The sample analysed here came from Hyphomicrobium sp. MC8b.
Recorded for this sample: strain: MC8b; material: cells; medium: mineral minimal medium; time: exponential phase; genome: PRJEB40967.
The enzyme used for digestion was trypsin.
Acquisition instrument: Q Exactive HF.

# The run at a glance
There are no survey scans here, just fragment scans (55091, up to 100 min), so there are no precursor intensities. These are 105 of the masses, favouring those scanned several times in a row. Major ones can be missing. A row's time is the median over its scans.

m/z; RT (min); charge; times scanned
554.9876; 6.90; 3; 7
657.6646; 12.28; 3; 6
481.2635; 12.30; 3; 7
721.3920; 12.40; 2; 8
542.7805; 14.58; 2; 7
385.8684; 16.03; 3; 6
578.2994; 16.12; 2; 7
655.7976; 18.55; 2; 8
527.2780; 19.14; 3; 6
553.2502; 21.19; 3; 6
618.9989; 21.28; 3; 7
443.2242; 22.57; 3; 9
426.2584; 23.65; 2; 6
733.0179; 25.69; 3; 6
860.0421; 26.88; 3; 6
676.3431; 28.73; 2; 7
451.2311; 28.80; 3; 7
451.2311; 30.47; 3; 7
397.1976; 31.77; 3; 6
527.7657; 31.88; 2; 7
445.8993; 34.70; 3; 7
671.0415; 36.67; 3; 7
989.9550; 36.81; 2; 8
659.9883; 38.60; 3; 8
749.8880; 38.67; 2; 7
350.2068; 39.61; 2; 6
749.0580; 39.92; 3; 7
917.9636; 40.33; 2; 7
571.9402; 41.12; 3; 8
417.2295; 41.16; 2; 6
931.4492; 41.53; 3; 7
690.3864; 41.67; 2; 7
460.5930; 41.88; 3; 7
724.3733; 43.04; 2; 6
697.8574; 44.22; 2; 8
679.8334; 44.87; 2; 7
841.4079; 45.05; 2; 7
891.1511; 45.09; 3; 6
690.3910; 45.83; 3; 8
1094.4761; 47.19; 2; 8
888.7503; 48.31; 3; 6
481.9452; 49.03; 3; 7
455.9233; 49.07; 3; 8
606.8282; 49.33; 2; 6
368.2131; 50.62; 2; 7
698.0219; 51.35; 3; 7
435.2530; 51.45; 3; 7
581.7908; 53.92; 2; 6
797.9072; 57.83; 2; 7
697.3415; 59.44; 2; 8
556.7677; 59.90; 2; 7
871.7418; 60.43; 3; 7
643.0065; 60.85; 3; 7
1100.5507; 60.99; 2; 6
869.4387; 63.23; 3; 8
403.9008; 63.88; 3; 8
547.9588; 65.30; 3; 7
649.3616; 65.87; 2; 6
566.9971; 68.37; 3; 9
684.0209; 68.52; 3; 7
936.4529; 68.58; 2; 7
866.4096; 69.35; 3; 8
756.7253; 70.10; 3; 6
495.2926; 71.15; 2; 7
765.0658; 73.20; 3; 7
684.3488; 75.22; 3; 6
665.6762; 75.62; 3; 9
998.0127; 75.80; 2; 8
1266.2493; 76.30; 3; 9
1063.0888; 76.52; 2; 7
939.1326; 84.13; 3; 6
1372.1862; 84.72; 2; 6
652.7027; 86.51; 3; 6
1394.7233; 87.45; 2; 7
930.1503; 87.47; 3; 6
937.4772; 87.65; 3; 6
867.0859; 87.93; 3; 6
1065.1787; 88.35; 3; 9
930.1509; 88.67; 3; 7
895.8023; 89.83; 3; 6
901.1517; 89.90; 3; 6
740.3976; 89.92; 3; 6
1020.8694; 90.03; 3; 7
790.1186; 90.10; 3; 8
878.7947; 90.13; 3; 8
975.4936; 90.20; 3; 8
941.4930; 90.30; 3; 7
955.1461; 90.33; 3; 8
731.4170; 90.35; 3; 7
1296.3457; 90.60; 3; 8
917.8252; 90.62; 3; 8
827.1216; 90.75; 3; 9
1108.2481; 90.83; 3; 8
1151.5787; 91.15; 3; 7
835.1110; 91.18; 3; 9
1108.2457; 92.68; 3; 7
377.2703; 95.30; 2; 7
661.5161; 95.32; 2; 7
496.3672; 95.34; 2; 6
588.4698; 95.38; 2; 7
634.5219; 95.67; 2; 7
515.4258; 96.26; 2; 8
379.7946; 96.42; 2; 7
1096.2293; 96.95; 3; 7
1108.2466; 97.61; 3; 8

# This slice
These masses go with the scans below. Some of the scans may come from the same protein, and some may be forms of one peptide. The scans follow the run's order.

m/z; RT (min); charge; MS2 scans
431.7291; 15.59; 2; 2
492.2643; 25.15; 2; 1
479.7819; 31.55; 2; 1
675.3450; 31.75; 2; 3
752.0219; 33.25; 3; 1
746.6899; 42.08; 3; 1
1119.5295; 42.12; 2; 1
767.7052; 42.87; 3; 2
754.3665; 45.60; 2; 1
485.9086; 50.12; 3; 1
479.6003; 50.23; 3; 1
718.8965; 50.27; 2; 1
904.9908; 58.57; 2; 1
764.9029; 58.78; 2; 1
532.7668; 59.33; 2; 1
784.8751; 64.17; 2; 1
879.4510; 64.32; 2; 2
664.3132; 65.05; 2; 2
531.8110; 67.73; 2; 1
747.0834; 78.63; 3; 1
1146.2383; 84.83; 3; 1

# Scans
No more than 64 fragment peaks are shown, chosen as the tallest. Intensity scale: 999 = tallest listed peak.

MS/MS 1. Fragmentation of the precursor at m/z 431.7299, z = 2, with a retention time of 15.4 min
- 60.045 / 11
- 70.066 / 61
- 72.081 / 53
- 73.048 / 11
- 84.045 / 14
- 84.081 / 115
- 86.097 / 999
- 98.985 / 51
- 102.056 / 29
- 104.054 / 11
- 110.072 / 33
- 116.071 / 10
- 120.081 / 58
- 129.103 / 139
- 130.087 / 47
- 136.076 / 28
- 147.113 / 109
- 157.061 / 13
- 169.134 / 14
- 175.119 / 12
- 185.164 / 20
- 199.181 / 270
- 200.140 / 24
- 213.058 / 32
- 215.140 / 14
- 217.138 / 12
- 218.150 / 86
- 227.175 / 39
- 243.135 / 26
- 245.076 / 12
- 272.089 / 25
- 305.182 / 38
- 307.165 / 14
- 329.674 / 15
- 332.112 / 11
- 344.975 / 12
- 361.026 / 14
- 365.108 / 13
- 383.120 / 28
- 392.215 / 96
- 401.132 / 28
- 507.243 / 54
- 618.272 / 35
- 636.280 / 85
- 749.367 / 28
Proposed peptides: {"LLEDSSAK": "99%"}
Explained peaks: 147.113 y1, 218.150 y2, 305.182 y3, 392.215 y4, 507.243 y5, 636.280 y6, 749.367 y7, 227.175 b2, 129.103 y1-H2O, 130.087 y1-NH3, 200.140 y2-H2O, 618.272 y6-H2O, 199.181 a2, 215.140 internal-LE-CO, 243.135 internal-LE, 245.076 internal-ED, 60.045 S immonium, 84.045 E-H2O immonium, 84.081 K-NH3 immonium, 86.097 L/I immonium, 102.056 E immonium

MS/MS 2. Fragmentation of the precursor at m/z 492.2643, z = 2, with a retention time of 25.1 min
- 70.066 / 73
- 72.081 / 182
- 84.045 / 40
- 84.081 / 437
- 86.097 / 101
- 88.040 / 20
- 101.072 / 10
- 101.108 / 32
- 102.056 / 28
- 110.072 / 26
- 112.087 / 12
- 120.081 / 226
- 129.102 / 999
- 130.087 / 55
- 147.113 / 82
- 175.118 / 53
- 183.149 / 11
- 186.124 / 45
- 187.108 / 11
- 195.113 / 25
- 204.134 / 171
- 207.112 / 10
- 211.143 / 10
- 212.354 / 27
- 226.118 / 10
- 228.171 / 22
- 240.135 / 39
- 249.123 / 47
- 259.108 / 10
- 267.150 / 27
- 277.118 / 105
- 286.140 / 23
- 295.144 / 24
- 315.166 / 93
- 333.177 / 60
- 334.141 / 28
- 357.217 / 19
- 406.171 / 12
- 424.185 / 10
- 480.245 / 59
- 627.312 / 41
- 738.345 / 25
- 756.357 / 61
Proposed peptides: {"VKEFFEGK": "99%"}
Protein: Chaperone protein DnaJ (dnaJ, A0A1I7NT74, Hyphomicrobium facile)
Explained peaks: 147.113 y1, 204.134 y2, 333.177 y3, 480.245 y4, 627.312 y5, 756.357 y6, 228.171 b2, 357.217 b3, 129.102 y1-H2O, 130.087 y1-NH3, 186.124 y2-H2O, 187.108 y2-NH3, 315.166 y3-H2O, 738.345 y6-H2O, 211.143 b2-NH3, 334.141 internal-FEG, 424.185 internal-EFF, 72.081 V immonium, 84.045 E-H2O immonium, 84.081 K-NH3 immonium, 101.108 K immonium, 102.056 E immonium, 120.081 F immonium

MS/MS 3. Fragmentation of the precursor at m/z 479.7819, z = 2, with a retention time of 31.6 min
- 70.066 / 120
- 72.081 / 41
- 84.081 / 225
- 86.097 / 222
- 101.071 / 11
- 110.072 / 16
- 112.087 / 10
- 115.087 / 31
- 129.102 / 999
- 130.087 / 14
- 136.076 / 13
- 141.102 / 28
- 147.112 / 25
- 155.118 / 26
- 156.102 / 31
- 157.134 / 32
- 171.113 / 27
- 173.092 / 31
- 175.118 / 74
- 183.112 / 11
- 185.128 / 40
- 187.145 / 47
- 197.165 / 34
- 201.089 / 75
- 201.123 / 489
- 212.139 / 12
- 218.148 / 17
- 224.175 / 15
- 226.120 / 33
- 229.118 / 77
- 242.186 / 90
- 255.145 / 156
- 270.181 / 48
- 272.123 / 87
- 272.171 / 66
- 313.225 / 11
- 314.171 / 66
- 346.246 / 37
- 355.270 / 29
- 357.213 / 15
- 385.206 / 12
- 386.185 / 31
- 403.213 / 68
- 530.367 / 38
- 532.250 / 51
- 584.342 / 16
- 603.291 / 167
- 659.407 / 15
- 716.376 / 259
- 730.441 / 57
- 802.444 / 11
Proposed peptides: {"DIAEALKAK": "95%"}
Protein: Arginine--tRNA ligase (argS, A0A1I7NEG5, Hyphomicrobium facile)
Explained peaks: 147.112 y1, 218.148 y2, 346.246 y3, 530.367 y5, 659.407 y6, 730.441 y7, 229.118 b2, 129.102 y1-H2O, 130.087 y1-NH3, 357.213 y7-NH3++, 201.123 a2, 272.123 internal-AEA, 313.225 internal-ALK, 314.171 internal-IAE, 385.206 internal-IAEA, 84.081 K-NH3 immonium, 86.097 L/I immonium
Apparently also in the isolation window: LKLAEMPR [z=2] - 175.118 y1, 242.186 b2, 272.171 y2, 355.270 b3, 403.213 y3, 532.250 y4, 603.291 y5, 716.376 y6

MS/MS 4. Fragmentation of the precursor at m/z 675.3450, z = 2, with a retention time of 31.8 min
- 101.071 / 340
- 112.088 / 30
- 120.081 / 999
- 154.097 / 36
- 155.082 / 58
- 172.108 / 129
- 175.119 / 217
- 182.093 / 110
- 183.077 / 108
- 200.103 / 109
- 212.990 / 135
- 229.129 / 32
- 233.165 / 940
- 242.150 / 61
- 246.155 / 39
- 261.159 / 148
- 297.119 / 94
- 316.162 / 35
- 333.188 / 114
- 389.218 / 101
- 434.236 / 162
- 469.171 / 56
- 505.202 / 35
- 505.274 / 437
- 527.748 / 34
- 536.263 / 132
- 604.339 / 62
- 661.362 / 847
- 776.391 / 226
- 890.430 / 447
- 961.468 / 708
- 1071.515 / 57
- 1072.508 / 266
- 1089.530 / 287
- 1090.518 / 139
Proposed peptides: {"FIQANDGVATSAR": "99%"}
Protein: Arginine--tRNA ligase (argS, A0A1I7NEG5, Hyphomicrobium facile)
Explained peaks: 175.119 y1, 246.155 y2, 333.188 y3, 434.236 y4, 505.274 y5, 604.339 y6, 661.362 y7, 776.391 y8, 890.430 y9, 961.468 y10, 1089.530 y11, 261.159 b2, 389.218 b3, 229.129 y2-NH3, 316.162 y3-NH3, 1071.515 y11-H2O, 1072.508 y11-NH3, 536.263 y11-H2O++, 233.165 a2, 172.108 internal-QA-CO, 200.103 internal-QA, 242.150 internal-IQ, 101.071 Q immonium, 112.088 R-NH3 immonium, 120.081 F immonium

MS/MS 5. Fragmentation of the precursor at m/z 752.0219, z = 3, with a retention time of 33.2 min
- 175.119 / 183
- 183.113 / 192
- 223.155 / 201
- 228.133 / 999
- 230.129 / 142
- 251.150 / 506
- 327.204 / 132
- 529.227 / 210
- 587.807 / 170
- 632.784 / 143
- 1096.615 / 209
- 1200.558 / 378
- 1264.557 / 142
Proposed peptides: {"LNVEYVSANPTGPM(ox)HVGHC(cam)R": "90%"}
Protein: Arginine--tRNA ligase (argS, A0A1I7NEG5, Hyphomicrobium facile)
Explained peaks: 175.119 y1, 529.227 y4, 1264.557 y11, 632.784 y11++, 228.133 b2, 327.204 b3, 1200.558 y11-CH4SO

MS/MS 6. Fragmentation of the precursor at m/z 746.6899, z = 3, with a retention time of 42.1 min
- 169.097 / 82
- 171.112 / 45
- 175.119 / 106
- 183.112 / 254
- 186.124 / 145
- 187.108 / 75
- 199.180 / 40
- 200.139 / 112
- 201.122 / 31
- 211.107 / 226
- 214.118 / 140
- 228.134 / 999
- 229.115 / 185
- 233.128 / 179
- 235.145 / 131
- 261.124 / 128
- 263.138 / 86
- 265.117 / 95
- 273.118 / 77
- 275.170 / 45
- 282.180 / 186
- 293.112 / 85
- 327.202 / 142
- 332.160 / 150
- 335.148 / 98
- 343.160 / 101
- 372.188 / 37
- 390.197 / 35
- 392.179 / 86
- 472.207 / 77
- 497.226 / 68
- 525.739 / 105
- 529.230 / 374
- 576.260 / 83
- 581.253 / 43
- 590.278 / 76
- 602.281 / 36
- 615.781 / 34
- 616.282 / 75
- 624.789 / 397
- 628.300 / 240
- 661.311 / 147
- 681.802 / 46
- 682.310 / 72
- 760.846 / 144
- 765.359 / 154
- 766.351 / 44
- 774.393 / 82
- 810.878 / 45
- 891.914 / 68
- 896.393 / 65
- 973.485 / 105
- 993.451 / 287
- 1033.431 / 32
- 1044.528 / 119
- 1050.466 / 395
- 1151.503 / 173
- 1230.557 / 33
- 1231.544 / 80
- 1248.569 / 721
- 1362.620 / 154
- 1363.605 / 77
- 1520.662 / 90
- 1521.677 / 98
Relative to scan 5, this peptide measures about 16.00 Da lighter. The peaks in common include that scan's b2, b3, y1 and y4. Moved by the same mass, divided by the ion's charge: scan 5's y11 to 1248.569, y11++ to 624.789.
Proposed peptides: {"LNVEYVSANPTGPMHVGHC(cam)R": "99%"}
Protein: Arginine--tRNA ligase (argS, A0A1I7NEG5, Hyphomicrobium facile)
Explained peaks: 175.119 y1, 335.148 y2, 472.207 y3, 529.230 y4, 265.117 y4++, 628.300 y5, 765.359 y6, 896.393 y7, 993.451 y8, 497.226 y8++, 1050.466 y9, 525.739 y9++, 1151.503 y10, 576.260 y10++, 1248.569 y11, 624.789 y11++, 1362.620 y12, 681.802 y12++, 1520.662 y14, 760.846 y14++, 891.914 y16++, 228.134 b2, 327.202 b3, 1033.431 y9-NH3, 1230.557 y11-H2O, 1231.544 y11-NH3, 615.781 y11-H2O++, 616.282 y11-NH3++, 211.107 b2-NH3, 602.281 b5-NH3, 200.139 a2, 169.097 internal-VS-H2O, 186.124 internal-NV-CO, 187.108 internal-VS, 201.122 internal-VE-CO, 214.118 internal-NV, 229.115 internal-VE, 235.145 internal-YV-CO, 263.138 internal-YV, 273.118 internal-SAN, 293.112 internal-EY, 343.160 internal-NVE, 372.188 internal-VSAN, 392.179 internal-VEY, 682.310 y12++ 13C, 1521.677 y14 13C

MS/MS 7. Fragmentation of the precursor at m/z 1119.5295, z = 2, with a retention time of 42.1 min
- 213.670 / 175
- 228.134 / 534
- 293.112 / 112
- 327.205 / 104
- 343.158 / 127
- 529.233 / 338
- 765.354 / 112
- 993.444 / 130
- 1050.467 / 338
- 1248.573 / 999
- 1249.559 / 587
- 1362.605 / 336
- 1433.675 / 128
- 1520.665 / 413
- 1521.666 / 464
Same neutral mass as scan 6, at another charge and at about the same time. Shared peaks include scan 6's b3, y4, y6, y8, y9, y11, y12 and y14.
Proposed peptides: {"LNVEYVSANPTGPMHVGHC(cam)R": "99%"}
Protein: Arginine--tRNA ligase (argS, A0A1I7NEG5, Hyphomicrobium facile)
Explained peaks: 529.233 y4, 765.354 y6, 993.444 y8, 1050.467 y9, 1248.573 y11, 1362.605 y12, 1433.675 y13, 1520.665 y14, 228.134 b2, 327.205 b3, 293.112 internal-EY, 343.158 internal-NVE, 1521.666 y14 13C

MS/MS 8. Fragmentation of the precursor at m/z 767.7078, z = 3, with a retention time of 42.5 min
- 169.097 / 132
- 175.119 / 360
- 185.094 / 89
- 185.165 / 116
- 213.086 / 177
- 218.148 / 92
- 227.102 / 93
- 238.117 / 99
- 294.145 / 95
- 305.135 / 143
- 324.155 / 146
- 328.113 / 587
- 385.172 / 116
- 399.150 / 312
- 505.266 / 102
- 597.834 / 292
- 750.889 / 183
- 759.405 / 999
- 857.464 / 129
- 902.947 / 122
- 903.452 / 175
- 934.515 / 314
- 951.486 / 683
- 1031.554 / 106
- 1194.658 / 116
Proposed peptides: unknown

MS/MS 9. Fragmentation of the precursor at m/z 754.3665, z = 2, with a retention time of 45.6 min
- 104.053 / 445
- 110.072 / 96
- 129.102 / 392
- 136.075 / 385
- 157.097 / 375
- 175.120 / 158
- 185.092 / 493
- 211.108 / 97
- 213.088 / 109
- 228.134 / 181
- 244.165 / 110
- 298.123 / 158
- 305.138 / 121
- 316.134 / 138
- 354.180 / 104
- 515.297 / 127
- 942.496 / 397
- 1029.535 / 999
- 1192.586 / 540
Proposed peptides: {"SPMYSGQIESVGPR": "90%"}
Protein: tRNA uridine 5-carboxymethylaminomethyl modification enzyme MnmG (mnmG, A0A1I7NSH6, Hyphomicrobium facile)
Explained peaks: 175.120 y1, 515.297 y5, 942.496 y9, 1029.535 y10, 1192.586 y11, 185.092 b2, 316.134 b3, 298.123 b3-H2O, 157.097 a2, 104.053 M immonium, 136.075 Y immonium

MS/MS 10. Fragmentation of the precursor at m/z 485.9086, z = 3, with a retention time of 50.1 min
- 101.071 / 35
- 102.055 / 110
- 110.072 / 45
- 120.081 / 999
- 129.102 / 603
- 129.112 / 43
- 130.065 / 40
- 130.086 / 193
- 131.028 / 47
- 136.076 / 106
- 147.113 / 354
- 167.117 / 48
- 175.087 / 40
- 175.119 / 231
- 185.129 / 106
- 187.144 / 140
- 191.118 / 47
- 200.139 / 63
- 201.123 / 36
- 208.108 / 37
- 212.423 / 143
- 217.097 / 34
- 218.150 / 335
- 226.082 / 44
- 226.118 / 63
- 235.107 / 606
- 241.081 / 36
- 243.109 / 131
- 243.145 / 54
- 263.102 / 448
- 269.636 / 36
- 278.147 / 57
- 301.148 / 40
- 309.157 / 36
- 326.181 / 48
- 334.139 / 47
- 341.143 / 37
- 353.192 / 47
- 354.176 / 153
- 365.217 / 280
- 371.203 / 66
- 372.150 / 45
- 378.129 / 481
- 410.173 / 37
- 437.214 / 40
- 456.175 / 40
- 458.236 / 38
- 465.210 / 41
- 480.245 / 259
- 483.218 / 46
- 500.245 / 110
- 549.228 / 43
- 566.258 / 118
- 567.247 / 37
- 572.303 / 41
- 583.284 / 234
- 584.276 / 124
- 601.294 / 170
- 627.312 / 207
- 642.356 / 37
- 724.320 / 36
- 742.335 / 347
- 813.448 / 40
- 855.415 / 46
Proposed peptides: {"KNQETLDFDFAK": "99%"}
Protein: Arginine--tRNA ligase (argS, A0A1I7NEG5, Hyphomicrobium facile)
Explained peaks: 147.113 y1, 218.150 y2, 365.217 y3, 480.245 y4, 627.312 y5, 742.335 y6, 855.415 y7, 243.145 b2, 371.203 b3, 500.245 b4, 601.294 b5, 301.148 b5++, 129.102 y1-H2O, 130.086 y1-NH3, 200.139 y2-H2O, 201.123 y2-NH3, 226.118 b2-NH3, 353.192 b3-H2O, 354.176 b3-NH3, 483.218 b4-NH3, 583.284 b5-H2O, 235.107 internal-DF-CO, 243.109 internal-NQ, 263.102 internal-DF, 334.139 internal-DFA, 372.150 internal-NQE, 378.129 internal-DFD, 410.173 internal-FDF, 101.071 Q immonium, 102.055 E immonium, 120.081 F immonium

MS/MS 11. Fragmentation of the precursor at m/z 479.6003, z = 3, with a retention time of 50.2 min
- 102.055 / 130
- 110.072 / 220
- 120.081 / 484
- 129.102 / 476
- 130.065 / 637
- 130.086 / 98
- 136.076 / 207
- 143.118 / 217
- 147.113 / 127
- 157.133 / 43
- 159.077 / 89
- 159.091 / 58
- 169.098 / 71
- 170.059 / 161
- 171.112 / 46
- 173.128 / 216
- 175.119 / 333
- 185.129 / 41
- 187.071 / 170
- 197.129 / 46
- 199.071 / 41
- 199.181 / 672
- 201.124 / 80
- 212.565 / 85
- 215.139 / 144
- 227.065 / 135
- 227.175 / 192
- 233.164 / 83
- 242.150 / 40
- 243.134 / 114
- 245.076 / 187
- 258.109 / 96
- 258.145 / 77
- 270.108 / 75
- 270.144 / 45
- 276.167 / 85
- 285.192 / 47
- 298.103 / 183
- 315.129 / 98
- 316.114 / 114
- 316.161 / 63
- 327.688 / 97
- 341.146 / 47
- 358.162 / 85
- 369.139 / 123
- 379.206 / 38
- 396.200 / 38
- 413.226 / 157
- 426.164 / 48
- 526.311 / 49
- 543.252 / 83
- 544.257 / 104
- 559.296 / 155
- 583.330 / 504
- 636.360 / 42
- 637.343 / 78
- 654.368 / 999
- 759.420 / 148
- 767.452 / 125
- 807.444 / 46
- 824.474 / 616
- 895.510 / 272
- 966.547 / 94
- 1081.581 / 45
Proposed peptides: {"ILEDAAGIAGLHTR": "99%"}
Protein: Chromosome partition protein Smc (smc, N0B6N4, Hyphomicrobium denitrificans)
Explained peaks: 175.119 y1, 276.167 y2, 413.226 y3, 526.311 y4, 583.330 y5, 654.368 y6, 327.688 y6++, 767.452 y7, 824.474 y8, 895.510 y9, 966.547 y10, 1081.581 y11, 227.175 b2, 396.200 y3-NH3, 636.360 y6-H2O, 637.343 y6-NH3, 807.444 y8-NH3, 199.181 a2, 143.118 internal-GI-CO, 157.133 internal-IA-CO, 159.077 internal-DA-CO, 171.112 internal-GI, 185.129 internal-IA, 187.071 internal-DA, 215.139 internal-LE-CO, 227.065 internal-ED-H2O, 242.150 internal-AGI, 243.134 internal-LE, 245.076 internal-ED, 258.109 internal-DAA, 298.103 internal-EDA-H2O, 315.129 internal-DAAG, 316.114 internal-EDA, 358.162 internal-LED, 379.206 internal-AGLH, 102.055 E immonium, 110.072 H immonium

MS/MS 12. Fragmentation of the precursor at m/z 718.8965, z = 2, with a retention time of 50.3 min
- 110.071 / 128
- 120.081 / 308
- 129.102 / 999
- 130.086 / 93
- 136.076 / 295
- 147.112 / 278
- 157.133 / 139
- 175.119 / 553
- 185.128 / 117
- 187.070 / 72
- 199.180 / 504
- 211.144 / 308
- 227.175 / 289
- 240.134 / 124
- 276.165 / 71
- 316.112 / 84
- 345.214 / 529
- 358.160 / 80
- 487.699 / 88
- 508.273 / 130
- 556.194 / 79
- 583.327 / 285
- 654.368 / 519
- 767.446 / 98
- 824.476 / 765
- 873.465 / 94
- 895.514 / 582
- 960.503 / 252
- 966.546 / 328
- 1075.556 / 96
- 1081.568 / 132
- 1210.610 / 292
The same neutral mass as scan 11, at another charge and at about the same time. Shared peaks include that scan's y2, y5, y6, y7, y8, y9, y10 and y11.
Proposed peptides: {"ILEDAAGIAGLHTR": "99%"}
Protein: Chromosome partition protein Smc (smc, N0B6N4, Hyphomicrobium denitrificans)
Explained peaks: 175.119 y1, 276.165 y2, 583.327 y5, 654.368 y6, 767.446 y7, 824.476 y8, 895.514 y9, 966.546 y10, 1081.568 y11, 1210.610 y12, 227.175 b2, 199.180 a2, 157.133 internal-IA-CO, 185.128 internal-IA, 187.070 internal-DA, 316.112 internal-EDA, 358.160 internal-LED, 110.071 H immonium

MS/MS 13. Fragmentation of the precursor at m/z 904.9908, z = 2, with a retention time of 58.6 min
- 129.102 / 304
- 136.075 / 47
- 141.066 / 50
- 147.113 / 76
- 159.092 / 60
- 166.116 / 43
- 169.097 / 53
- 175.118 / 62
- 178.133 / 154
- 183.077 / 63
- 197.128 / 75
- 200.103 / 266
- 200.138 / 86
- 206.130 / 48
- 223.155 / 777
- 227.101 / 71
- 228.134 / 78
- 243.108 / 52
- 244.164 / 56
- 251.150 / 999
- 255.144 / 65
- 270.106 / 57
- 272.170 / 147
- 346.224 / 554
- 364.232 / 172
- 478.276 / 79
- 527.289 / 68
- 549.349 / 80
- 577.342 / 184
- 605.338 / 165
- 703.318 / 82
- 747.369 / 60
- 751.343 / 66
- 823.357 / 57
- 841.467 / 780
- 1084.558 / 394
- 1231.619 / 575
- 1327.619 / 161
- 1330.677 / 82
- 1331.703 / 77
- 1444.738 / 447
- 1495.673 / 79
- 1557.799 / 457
Proposed peptides: {"HLINVFGADHVGYIPR picked at isotope +1": "99%"}
Protein: Arginine--tRNA ligase (argS, A0A1I7NEG5, Hyphomicrobium facile)
Explained peaks: 175.118 y1, 272.170 y2, 605.338 y5, 841.467 y7, 1084.558 y10, 1231.619 y11, 1330.677 y12, 1444.738 y13, 1557.799 y14, 251.150 b2, 364.232 b3, 478.276 b4, 577.342 b5, 255.144 y2-NH3, 346.224 b3-H2O, 223.155 a2, 549.349 a5, 200.138 internal-IN-CO, 228.134 internal-IN, 136.075 Y immonium

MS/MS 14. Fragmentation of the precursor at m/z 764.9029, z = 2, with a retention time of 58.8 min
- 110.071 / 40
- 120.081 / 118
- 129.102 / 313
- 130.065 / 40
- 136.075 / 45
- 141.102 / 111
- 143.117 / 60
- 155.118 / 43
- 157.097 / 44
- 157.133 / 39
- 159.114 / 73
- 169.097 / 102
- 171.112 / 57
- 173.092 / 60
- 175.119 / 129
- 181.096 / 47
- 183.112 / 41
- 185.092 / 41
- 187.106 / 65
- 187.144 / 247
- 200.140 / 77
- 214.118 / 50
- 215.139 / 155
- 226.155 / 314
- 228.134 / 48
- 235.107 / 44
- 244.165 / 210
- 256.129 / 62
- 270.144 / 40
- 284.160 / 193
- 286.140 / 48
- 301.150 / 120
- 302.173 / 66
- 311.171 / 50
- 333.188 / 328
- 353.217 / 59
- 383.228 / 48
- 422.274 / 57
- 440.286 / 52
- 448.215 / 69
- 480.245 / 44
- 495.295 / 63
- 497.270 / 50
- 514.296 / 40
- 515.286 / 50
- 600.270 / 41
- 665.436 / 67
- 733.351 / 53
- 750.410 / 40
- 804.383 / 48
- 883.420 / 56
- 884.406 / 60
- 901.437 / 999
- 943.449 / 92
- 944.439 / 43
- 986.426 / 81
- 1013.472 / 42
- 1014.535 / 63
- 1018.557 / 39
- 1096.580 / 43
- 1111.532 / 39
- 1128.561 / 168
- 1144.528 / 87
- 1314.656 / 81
Proposed peptides: {"TLSVNIPAGVEDGTR": "99%"}
Protein: Chaperone protein DnaJ (dnaJ, A0A1I7NT74, Hyphomicrobium facile)
Explained peaks: 175.119 y1, 333.188 y3, 448.215 y4, 733.351 y7, 804.383 y8, 901.437 y9, 1014.535 y10, 1128.561 y11, 1314.656 y13, 215.139 b2, 302.173 b3, 515.286 b5, 883.420 y9-H2O, 884.406 y9-NH3, 1111.532 y11-NH3, 284.160 b3-H2O, 383.228 b4-H2O, 497.270 b5-H2O, 187.144 a2, 129.102 internal-GV-CO, 141.102 internal-PA-CO, 157.097 internal-GV, 159.114 internal-SV-CO, 169.097 internal-PA, 187.106 internal-SV, 200.140 internal-NI-CO, 214.118 internal-VN, 228.134 internal-NI, 286.140 internal-GVE, 301.150 internal-SVN

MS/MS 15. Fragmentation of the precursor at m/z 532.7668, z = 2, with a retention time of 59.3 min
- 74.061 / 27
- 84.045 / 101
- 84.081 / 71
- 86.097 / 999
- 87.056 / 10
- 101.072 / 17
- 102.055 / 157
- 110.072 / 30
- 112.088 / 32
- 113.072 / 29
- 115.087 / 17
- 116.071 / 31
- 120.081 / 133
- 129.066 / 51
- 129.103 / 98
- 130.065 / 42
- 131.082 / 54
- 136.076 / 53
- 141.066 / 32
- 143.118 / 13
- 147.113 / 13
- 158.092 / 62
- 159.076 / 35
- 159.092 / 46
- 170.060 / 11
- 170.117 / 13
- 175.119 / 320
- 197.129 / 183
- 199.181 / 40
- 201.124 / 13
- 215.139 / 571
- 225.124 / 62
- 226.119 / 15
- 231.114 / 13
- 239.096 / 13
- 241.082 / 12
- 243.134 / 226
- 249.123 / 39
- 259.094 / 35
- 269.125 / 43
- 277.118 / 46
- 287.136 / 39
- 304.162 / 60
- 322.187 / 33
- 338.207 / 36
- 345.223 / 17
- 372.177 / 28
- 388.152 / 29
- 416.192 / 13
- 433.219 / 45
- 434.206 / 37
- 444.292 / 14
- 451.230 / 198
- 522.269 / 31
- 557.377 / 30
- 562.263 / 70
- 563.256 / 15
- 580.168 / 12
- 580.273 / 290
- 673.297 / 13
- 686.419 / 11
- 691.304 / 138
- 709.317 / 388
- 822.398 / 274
Proposed peptides: {"ELLEEFER": "99%"}
Protein: Chaperone protein DnaJ (dnaJ, A0A1I7NT74, Hyphomicrobium facile)
Explained peaks: 175.119 y1, 304.162 y2, 451.230 y3, 580.273 y4, 709.317 y5, 822.398 y6, 243.134 b2, 158.092 y1-NH3, 287.136 y2-NH3, 433.219 y3-H2O, 434.206 y3-NH3, 562.263 y4-H2O, 691.304 y5-H2O, 225.124 b2-H2O, 338.207 b3-H2O, 102.055 a1, 215.139 a2, 241.082 internal-EE-H2O, 249.123 internal-EF-CO, 259.094 internal-EE, 277.118 internal-EF, 372.177 internal-LEE, 84.045 E-H2O immonium, 86.097 L/I immonium, 112.088 R-NH3 immonium, 120.081 F immonium
Apparently also in the isolation window: GTIKVGEEVEIVGIR [z=3] - 159.076 b2, 345.223 y3, 444.292 y4, 557.377 y5, 686.419 y6

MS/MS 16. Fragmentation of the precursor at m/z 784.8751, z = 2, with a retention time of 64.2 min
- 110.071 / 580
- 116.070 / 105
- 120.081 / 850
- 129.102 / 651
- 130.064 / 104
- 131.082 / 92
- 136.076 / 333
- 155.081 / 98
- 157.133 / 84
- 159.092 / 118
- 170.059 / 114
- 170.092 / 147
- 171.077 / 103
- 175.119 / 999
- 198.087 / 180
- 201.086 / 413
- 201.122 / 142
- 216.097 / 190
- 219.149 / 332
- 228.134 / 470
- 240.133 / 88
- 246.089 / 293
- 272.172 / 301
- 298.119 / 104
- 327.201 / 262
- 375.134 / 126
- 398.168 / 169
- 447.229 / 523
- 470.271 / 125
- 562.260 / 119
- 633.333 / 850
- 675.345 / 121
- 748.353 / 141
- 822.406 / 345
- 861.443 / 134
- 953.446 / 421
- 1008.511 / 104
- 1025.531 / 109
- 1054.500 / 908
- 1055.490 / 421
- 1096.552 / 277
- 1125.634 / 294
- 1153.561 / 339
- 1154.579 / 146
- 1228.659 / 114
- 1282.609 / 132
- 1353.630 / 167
Proposed peptides: {"QSAEVTMFLDNSAR": "99%"}
Protein: Chromosome partition protein Smc (smc, N0B6N4, Hyphomicrobium denitrificans)
Explained peaks: 175.119 y1, 447.229 y4, 562.260 y5, 675.345 y6, 822.406 y7, 953.446 y8, 1054.500 y9, 1153.561 y10, 1282.609 y11, 1353.630 y12, 216.097 b2, 198.087 b2-H2O, 398.168 b4-H2O, 201.086 internal-AE, 201.122 internal-VT, 120.081 F immonium

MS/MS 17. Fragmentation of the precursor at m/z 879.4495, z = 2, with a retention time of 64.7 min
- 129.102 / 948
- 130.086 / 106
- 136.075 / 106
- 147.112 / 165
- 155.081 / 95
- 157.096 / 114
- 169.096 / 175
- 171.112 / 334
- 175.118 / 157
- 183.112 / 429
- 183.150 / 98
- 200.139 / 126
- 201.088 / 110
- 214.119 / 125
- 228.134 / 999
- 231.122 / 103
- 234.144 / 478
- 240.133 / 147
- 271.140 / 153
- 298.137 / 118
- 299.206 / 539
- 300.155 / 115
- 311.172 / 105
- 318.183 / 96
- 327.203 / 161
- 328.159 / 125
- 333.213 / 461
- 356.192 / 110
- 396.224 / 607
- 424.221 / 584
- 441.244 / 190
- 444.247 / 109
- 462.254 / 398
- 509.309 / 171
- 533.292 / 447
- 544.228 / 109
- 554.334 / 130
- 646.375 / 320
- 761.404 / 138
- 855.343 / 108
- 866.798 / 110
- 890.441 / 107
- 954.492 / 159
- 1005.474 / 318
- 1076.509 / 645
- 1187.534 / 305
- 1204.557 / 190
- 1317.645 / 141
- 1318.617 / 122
Proposed peptides: {"LGGVNLQADEDLAEVSK": "99%"}
Protein: Chromosome partition protein Smc (smc, N0B6N4, Hyphomicrobium denitrificans)
Explained peaks: 147.112 y1, 234.144 y2, 333.213 y3, 462.254 y4, 533.292 y5, 646.375 y6, 761.404 y7, 890.441 y8, 1005.474 y9, 1076.509 y10, 1204.557 y11, 1317.645 y12, 171.112 b2, 228.134 b3, 327.203 b4, 441.244 b5, 554.334 b6, 129.102 y1-H2O, 130.086 y1-NH3, 444.247 y4-H2O, 1187.534 y11-NH3, 424.221 b5-NH3, 200.139 a3, 299.206 a4, 157.096 internal-GV, 201.088 internal-AE, 214.119 internal-VN, 271.140 internal-GVN, 300.155 internal-DLA, 328.159 internal-GGVN, 356.192 internal-NLQ

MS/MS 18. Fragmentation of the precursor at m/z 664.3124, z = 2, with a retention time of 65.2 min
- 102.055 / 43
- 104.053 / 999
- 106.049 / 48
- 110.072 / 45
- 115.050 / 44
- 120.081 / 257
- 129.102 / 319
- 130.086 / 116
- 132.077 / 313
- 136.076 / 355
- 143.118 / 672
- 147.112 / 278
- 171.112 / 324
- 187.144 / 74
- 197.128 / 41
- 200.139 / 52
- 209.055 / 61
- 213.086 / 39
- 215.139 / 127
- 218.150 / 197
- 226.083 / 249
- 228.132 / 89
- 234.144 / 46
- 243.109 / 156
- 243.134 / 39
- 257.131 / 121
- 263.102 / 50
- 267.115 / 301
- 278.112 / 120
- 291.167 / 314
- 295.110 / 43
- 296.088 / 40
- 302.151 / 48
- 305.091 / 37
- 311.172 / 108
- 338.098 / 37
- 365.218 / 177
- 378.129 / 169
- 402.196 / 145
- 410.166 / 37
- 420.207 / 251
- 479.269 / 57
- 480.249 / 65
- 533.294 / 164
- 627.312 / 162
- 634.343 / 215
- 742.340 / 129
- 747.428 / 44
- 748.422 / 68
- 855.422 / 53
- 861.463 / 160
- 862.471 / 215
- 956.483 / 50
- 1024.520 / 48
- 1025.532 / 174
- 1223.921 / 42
Relative to scan 10, this peptide measures about 128.09 Da lighter. Shared peaks include scan 10's y1, y2, y3, y4, y5, y6 and y7. Moved by the same mass: that scan's b3 to 243.109 (b2 here).
Proposed peptides: {"NQETLDFDFAK": "99%"}
Protein: Arginine--tRNA ligase (argS, A0A1I7NEG5, Hyphomicrobium facile)
Explained peaks: 147.112 y1, 218.150 y2, 365.218 y3, 480.249 y4, 627.312 y5, 742.340 y6, 855.422 y7, 243.109 b2, 129.102 y1-H2O, 130.086 y1-NH3, 200.139 y2-H2O, 226.083 b2-NH3, 378.129 internal-DFD, 102.055 E immonium, 120.081 F immonium
Apparently also in the isolation window: GLMYNLTLEGSK [z=2] - 171.112 b2, 234.144 y2, 291.167 y3, 302.151 b3, 420.207 y4, 533.294 y5, 634.343 y6, 747.428 y7, 861.463 y8

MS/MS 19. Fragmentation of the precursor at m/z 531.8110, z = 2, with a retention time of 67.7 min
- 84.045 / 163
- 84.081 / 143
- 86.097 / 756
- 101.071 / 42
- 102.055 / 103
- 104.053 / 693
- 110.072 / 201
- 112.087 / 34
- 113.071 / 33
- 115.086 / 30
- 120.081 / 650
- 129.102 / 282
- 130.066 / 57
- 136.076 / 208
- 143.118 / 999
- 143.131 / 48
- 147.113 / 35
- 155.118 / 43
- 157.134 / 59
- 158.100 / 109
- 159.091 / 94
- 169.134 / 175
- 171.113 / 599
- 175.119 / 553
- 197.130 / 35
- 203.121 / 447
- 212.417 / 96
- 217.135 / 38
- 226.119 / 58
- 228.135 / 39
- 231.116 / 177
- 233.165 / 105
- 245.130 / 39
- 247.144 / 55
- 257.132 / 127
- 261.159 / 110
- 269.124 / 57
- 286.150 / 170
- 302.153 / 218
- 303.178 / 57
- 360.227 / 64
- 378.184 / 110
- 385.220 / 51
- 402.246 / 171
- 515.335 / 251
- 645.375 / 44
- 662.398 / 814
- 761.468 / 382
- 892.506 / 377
Proposed peptides: {"AVMVFLVQR": "99%"}
Protein: Sugar fermentation stimulation protein homolog (sfsA, A0A1I7NFB4, Hyphomicrobium facile)
Explained peaks: 175.119 y1, 303.178 y2, 402.246 y3, 515.335 y4, 662.398 y5, 761.468 y6, 892.506 y7, 171.113 b2, 302.153 b3, 286.150 y2-NH3, 385.220 y3-NH3, 645.375 y5-NH3, 143.118 a2, 203.121 internal-VM-CO, 228.135 internal-VQ, 231.116 internal-VM, 233.165 internal-FL-CO, 247.144 internal-VF, 261.159 internal-FL, 360.227 internal-VFL, 378.184 internal-MVF, 84.045 Q-NH3 immonium, 86.097 L/I immonium, 101.071 Q immonium, 104.053 M immonium, 112.087 R-NH3 immonium, 120.081 F immonium

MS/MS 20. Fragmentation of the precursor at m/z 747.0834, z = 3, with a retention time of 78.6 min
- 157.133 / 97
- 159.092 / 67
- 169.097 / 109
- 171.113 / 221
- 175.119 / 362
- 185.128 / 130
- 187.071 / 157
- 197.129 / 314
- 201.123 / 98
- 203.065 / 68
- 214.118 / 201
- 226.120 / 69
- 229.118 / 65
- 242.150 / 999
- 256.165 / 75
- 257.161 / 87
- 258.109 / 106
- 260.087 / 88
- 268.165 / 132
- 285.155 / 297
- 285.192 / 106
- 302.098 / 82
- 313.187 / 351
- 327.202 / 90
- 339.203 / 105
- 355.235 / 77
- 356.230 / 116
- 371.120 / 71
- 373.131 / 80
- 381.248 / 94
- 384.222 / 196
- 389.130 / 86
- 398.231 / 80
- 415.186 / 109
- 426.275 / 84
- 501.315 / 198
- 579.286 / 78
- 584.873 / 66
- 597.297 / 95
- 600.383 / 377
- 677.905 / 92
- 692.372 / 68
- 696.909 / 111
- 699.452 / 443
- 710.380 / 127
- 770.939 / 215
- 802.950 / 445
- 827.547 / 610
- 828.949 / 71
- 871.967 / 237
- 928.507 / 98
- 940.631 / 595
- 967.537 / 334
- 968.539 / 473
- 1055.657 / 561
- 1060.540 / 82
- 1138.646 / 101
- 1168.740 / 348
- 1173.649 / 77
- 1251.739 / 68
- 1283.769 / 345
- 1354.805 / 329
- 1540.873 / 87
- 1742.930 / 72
Proposed peptides: {"AAVAALSDGT(fo)ADLDVKVVQLVR": "85%"}
Protein: Arginine--tRNA ligase (argS, A0A1I7NEG5, Hyphomicrobium facile)
Explained peaks: 175.119 y1, 940.631 y8, 1055.657 y9, 1168.740 y10, 584.873 y10++, 1283.769 y11, 1354.805 y12, 677.905 y12++, 1540.873 y14, 770.939 y14++, 1742.930 y16, 871.967 y16++, 928.507 y17++, 242.150 b3, 313.187 b4, 384.222 b5, 257.161 y2-NH3, 285.192 a4, 356.230 a5, 157.133 internal-AL-CO, 171.113 internal-AV, 185.128 internal-AL, 187.071 internal-GT(fo), 201.123 internal-LS, 203.065 internal-SD, 229.118 internal-DL, 256.165 internal-AAL, 258.109 internal-GT(fo)A, 260.087 internal-SDG, 302.098 internal-DGT(fo), 327.202 internal-VVQ, 355.235 internal-VAAL, 389.130 internal-SDGT(fo), 415.186 internal-ADLD

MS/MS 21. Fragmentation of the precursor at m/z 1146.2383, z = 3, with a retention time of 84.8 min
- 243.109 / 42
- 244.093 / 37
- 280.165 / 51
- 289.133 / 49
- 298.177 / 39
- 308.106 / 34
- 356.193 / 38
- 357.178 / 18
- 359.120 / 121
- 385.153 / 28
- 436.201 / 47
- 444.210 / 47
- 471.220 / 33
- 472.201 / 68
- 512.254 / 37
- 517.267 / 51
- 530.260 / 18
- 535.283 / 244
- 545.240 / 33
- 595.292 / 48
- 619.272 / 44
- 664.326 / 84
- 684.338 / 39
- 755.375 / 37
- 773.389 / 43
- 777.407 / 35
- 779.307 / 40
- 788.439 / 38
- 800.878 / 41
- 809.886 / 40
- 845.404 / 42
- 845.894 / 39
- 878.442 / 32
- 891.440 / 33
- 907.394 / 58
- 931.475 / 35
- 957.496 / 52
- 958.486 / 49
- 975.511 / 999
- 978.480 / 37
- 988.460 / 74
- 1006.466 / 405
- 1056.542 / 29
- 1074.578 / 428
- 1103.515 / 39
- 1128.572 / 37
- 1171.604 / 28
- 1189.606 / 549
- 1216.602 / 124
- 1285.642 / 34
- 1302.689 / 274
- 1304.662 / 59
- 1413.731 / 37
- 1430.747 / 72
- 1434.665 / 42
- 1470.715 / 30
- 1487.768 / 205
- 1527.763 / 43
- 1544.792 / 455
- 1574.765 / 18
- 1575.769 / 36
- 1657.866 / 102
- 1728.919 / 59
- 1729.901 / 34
Proposed peptides: {"DGADIFC(cam)KVPIAM(ox)TTAALGGQIDVPTLEGTTTR picked at isotope +1": "99%"}
Protein: Chaperone protein DnaJ (dnaJ, A0A1I7NT74, Hyphomicrobium facile)
Explained peaks: 535.283 y5, 664.326 y6, 777.407 y7, 975.511 y9, 1074.578 y10, 1189.606 y11, 1302.689 y12, 1430.747 y13, 1487.768 y14, 1544.792 y15, 1657.866 y16, 1728.919 y17, 244.093 b3, 359.120 b4, 472.201 b5, 619.272 b6, 779.307 b7, 907.394 b8, 1006.466 b9, 1103.515 b10, 1216.602 b11, 1434.665 b13, 957.496 y9-H2O, 958.486 y9-NH3, 1171.604 y11-H2O, 1413.731 y13-NH3, 1527.763 y15-NH3, 988.460 b9-H2O, 809.886 b15-H2O++, 845.404 b16-H2O++, 845.894 b16-NH3++, 444.210 a5, 243.109 internal-GGQ, 280.165 internal-VPT-H2O, 289.133 internal-C(cam)K, 298.177 internal-VPT, 308.106 internal-FC(cam), 356.193 internal-LGGQ, 357.178 internal-QID, 436.201 internal-FC(cam)K

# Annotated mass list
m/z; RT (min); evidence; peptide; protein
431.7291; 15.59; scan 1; LLEDSSAK; -
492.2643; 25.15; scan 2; VKEFFEGK; dnaJ
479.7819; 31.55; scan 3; DIAEALKAK; argS
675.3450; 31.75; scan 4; FIQANDGVATSAR; argS
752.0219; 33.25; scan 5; LNVEYVSANPTGPM(ox)HVGHC(cam)R; argS
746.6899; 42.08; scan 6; LNVEYVSANPTGPMHVGHC(cam)R; argS
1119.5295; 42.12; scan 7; LNVEYVSANPTGPMHVGHC(cam)R; argS
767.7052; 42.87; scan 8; unknown; -
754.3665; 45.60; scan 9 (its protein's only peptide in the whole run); SPMYSGQIESVGPR; mnmG (rests on one peptide)
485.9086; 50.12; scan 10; KNQETLDFDFAK; argS
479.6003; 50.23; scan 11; ILEDAAGIAGLHTR; smc
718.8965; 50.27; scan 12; ILEDAAGIAGLHTR; smc
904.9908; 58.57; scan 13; HLINVFGADHVGYIPR picked at isotope +1; argS
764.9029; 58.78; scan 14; TLSVNIPAGVEDGTR; dnaJ
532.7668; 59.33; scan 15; ELLEEFER; dnaJ
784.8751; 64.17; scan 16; QSAEVTMFLDNSAR; smc
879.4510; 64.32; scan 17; LGGVNLQADEDLAEVSK; smc
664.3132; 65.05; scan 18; NQETLDFDFAK; argS
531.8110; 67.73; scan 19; AVMVFLVQR; sfsA
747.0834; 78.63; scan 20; AAVAALSDGT(fo)ADLDVKVVQLVR; argS
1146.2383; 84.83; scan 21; DGADIFC(cam)KVPIAM(ox)TTAALGGQIDVPTLEGTTTR picked at isotope +1; dnaJ

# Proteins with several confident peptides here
- Scans 2, 14, 15 and 21: 4 peptides of Chaperone protein DnaJ (dnaJ, A0A1I7NT74, Hyphomicrobium facile). These scans cover residues 222-236, 270-302, 351-358 and 375-382 of its 384 residues.
- Scans 3, 4, 5, 6, 7, 10, 13, 18 and 20: 7 peptides of Arginine--tRNA ligase (argS, A0A1I7NEG5, Hyphomicrobium facile). These scans cover residues 64-72, 124-143, 351-366, 369-390, 430-441 and 547-559 of its 586 residues.
- Scans 11, 12, 16 and 17: 3 peptides of Chromosome partition protein Smc (smc, N0B6N4, Hyphomicrobium denitrificans). These scans cover residues 76-89, 163-176 and 945-961 of its 1153 residues.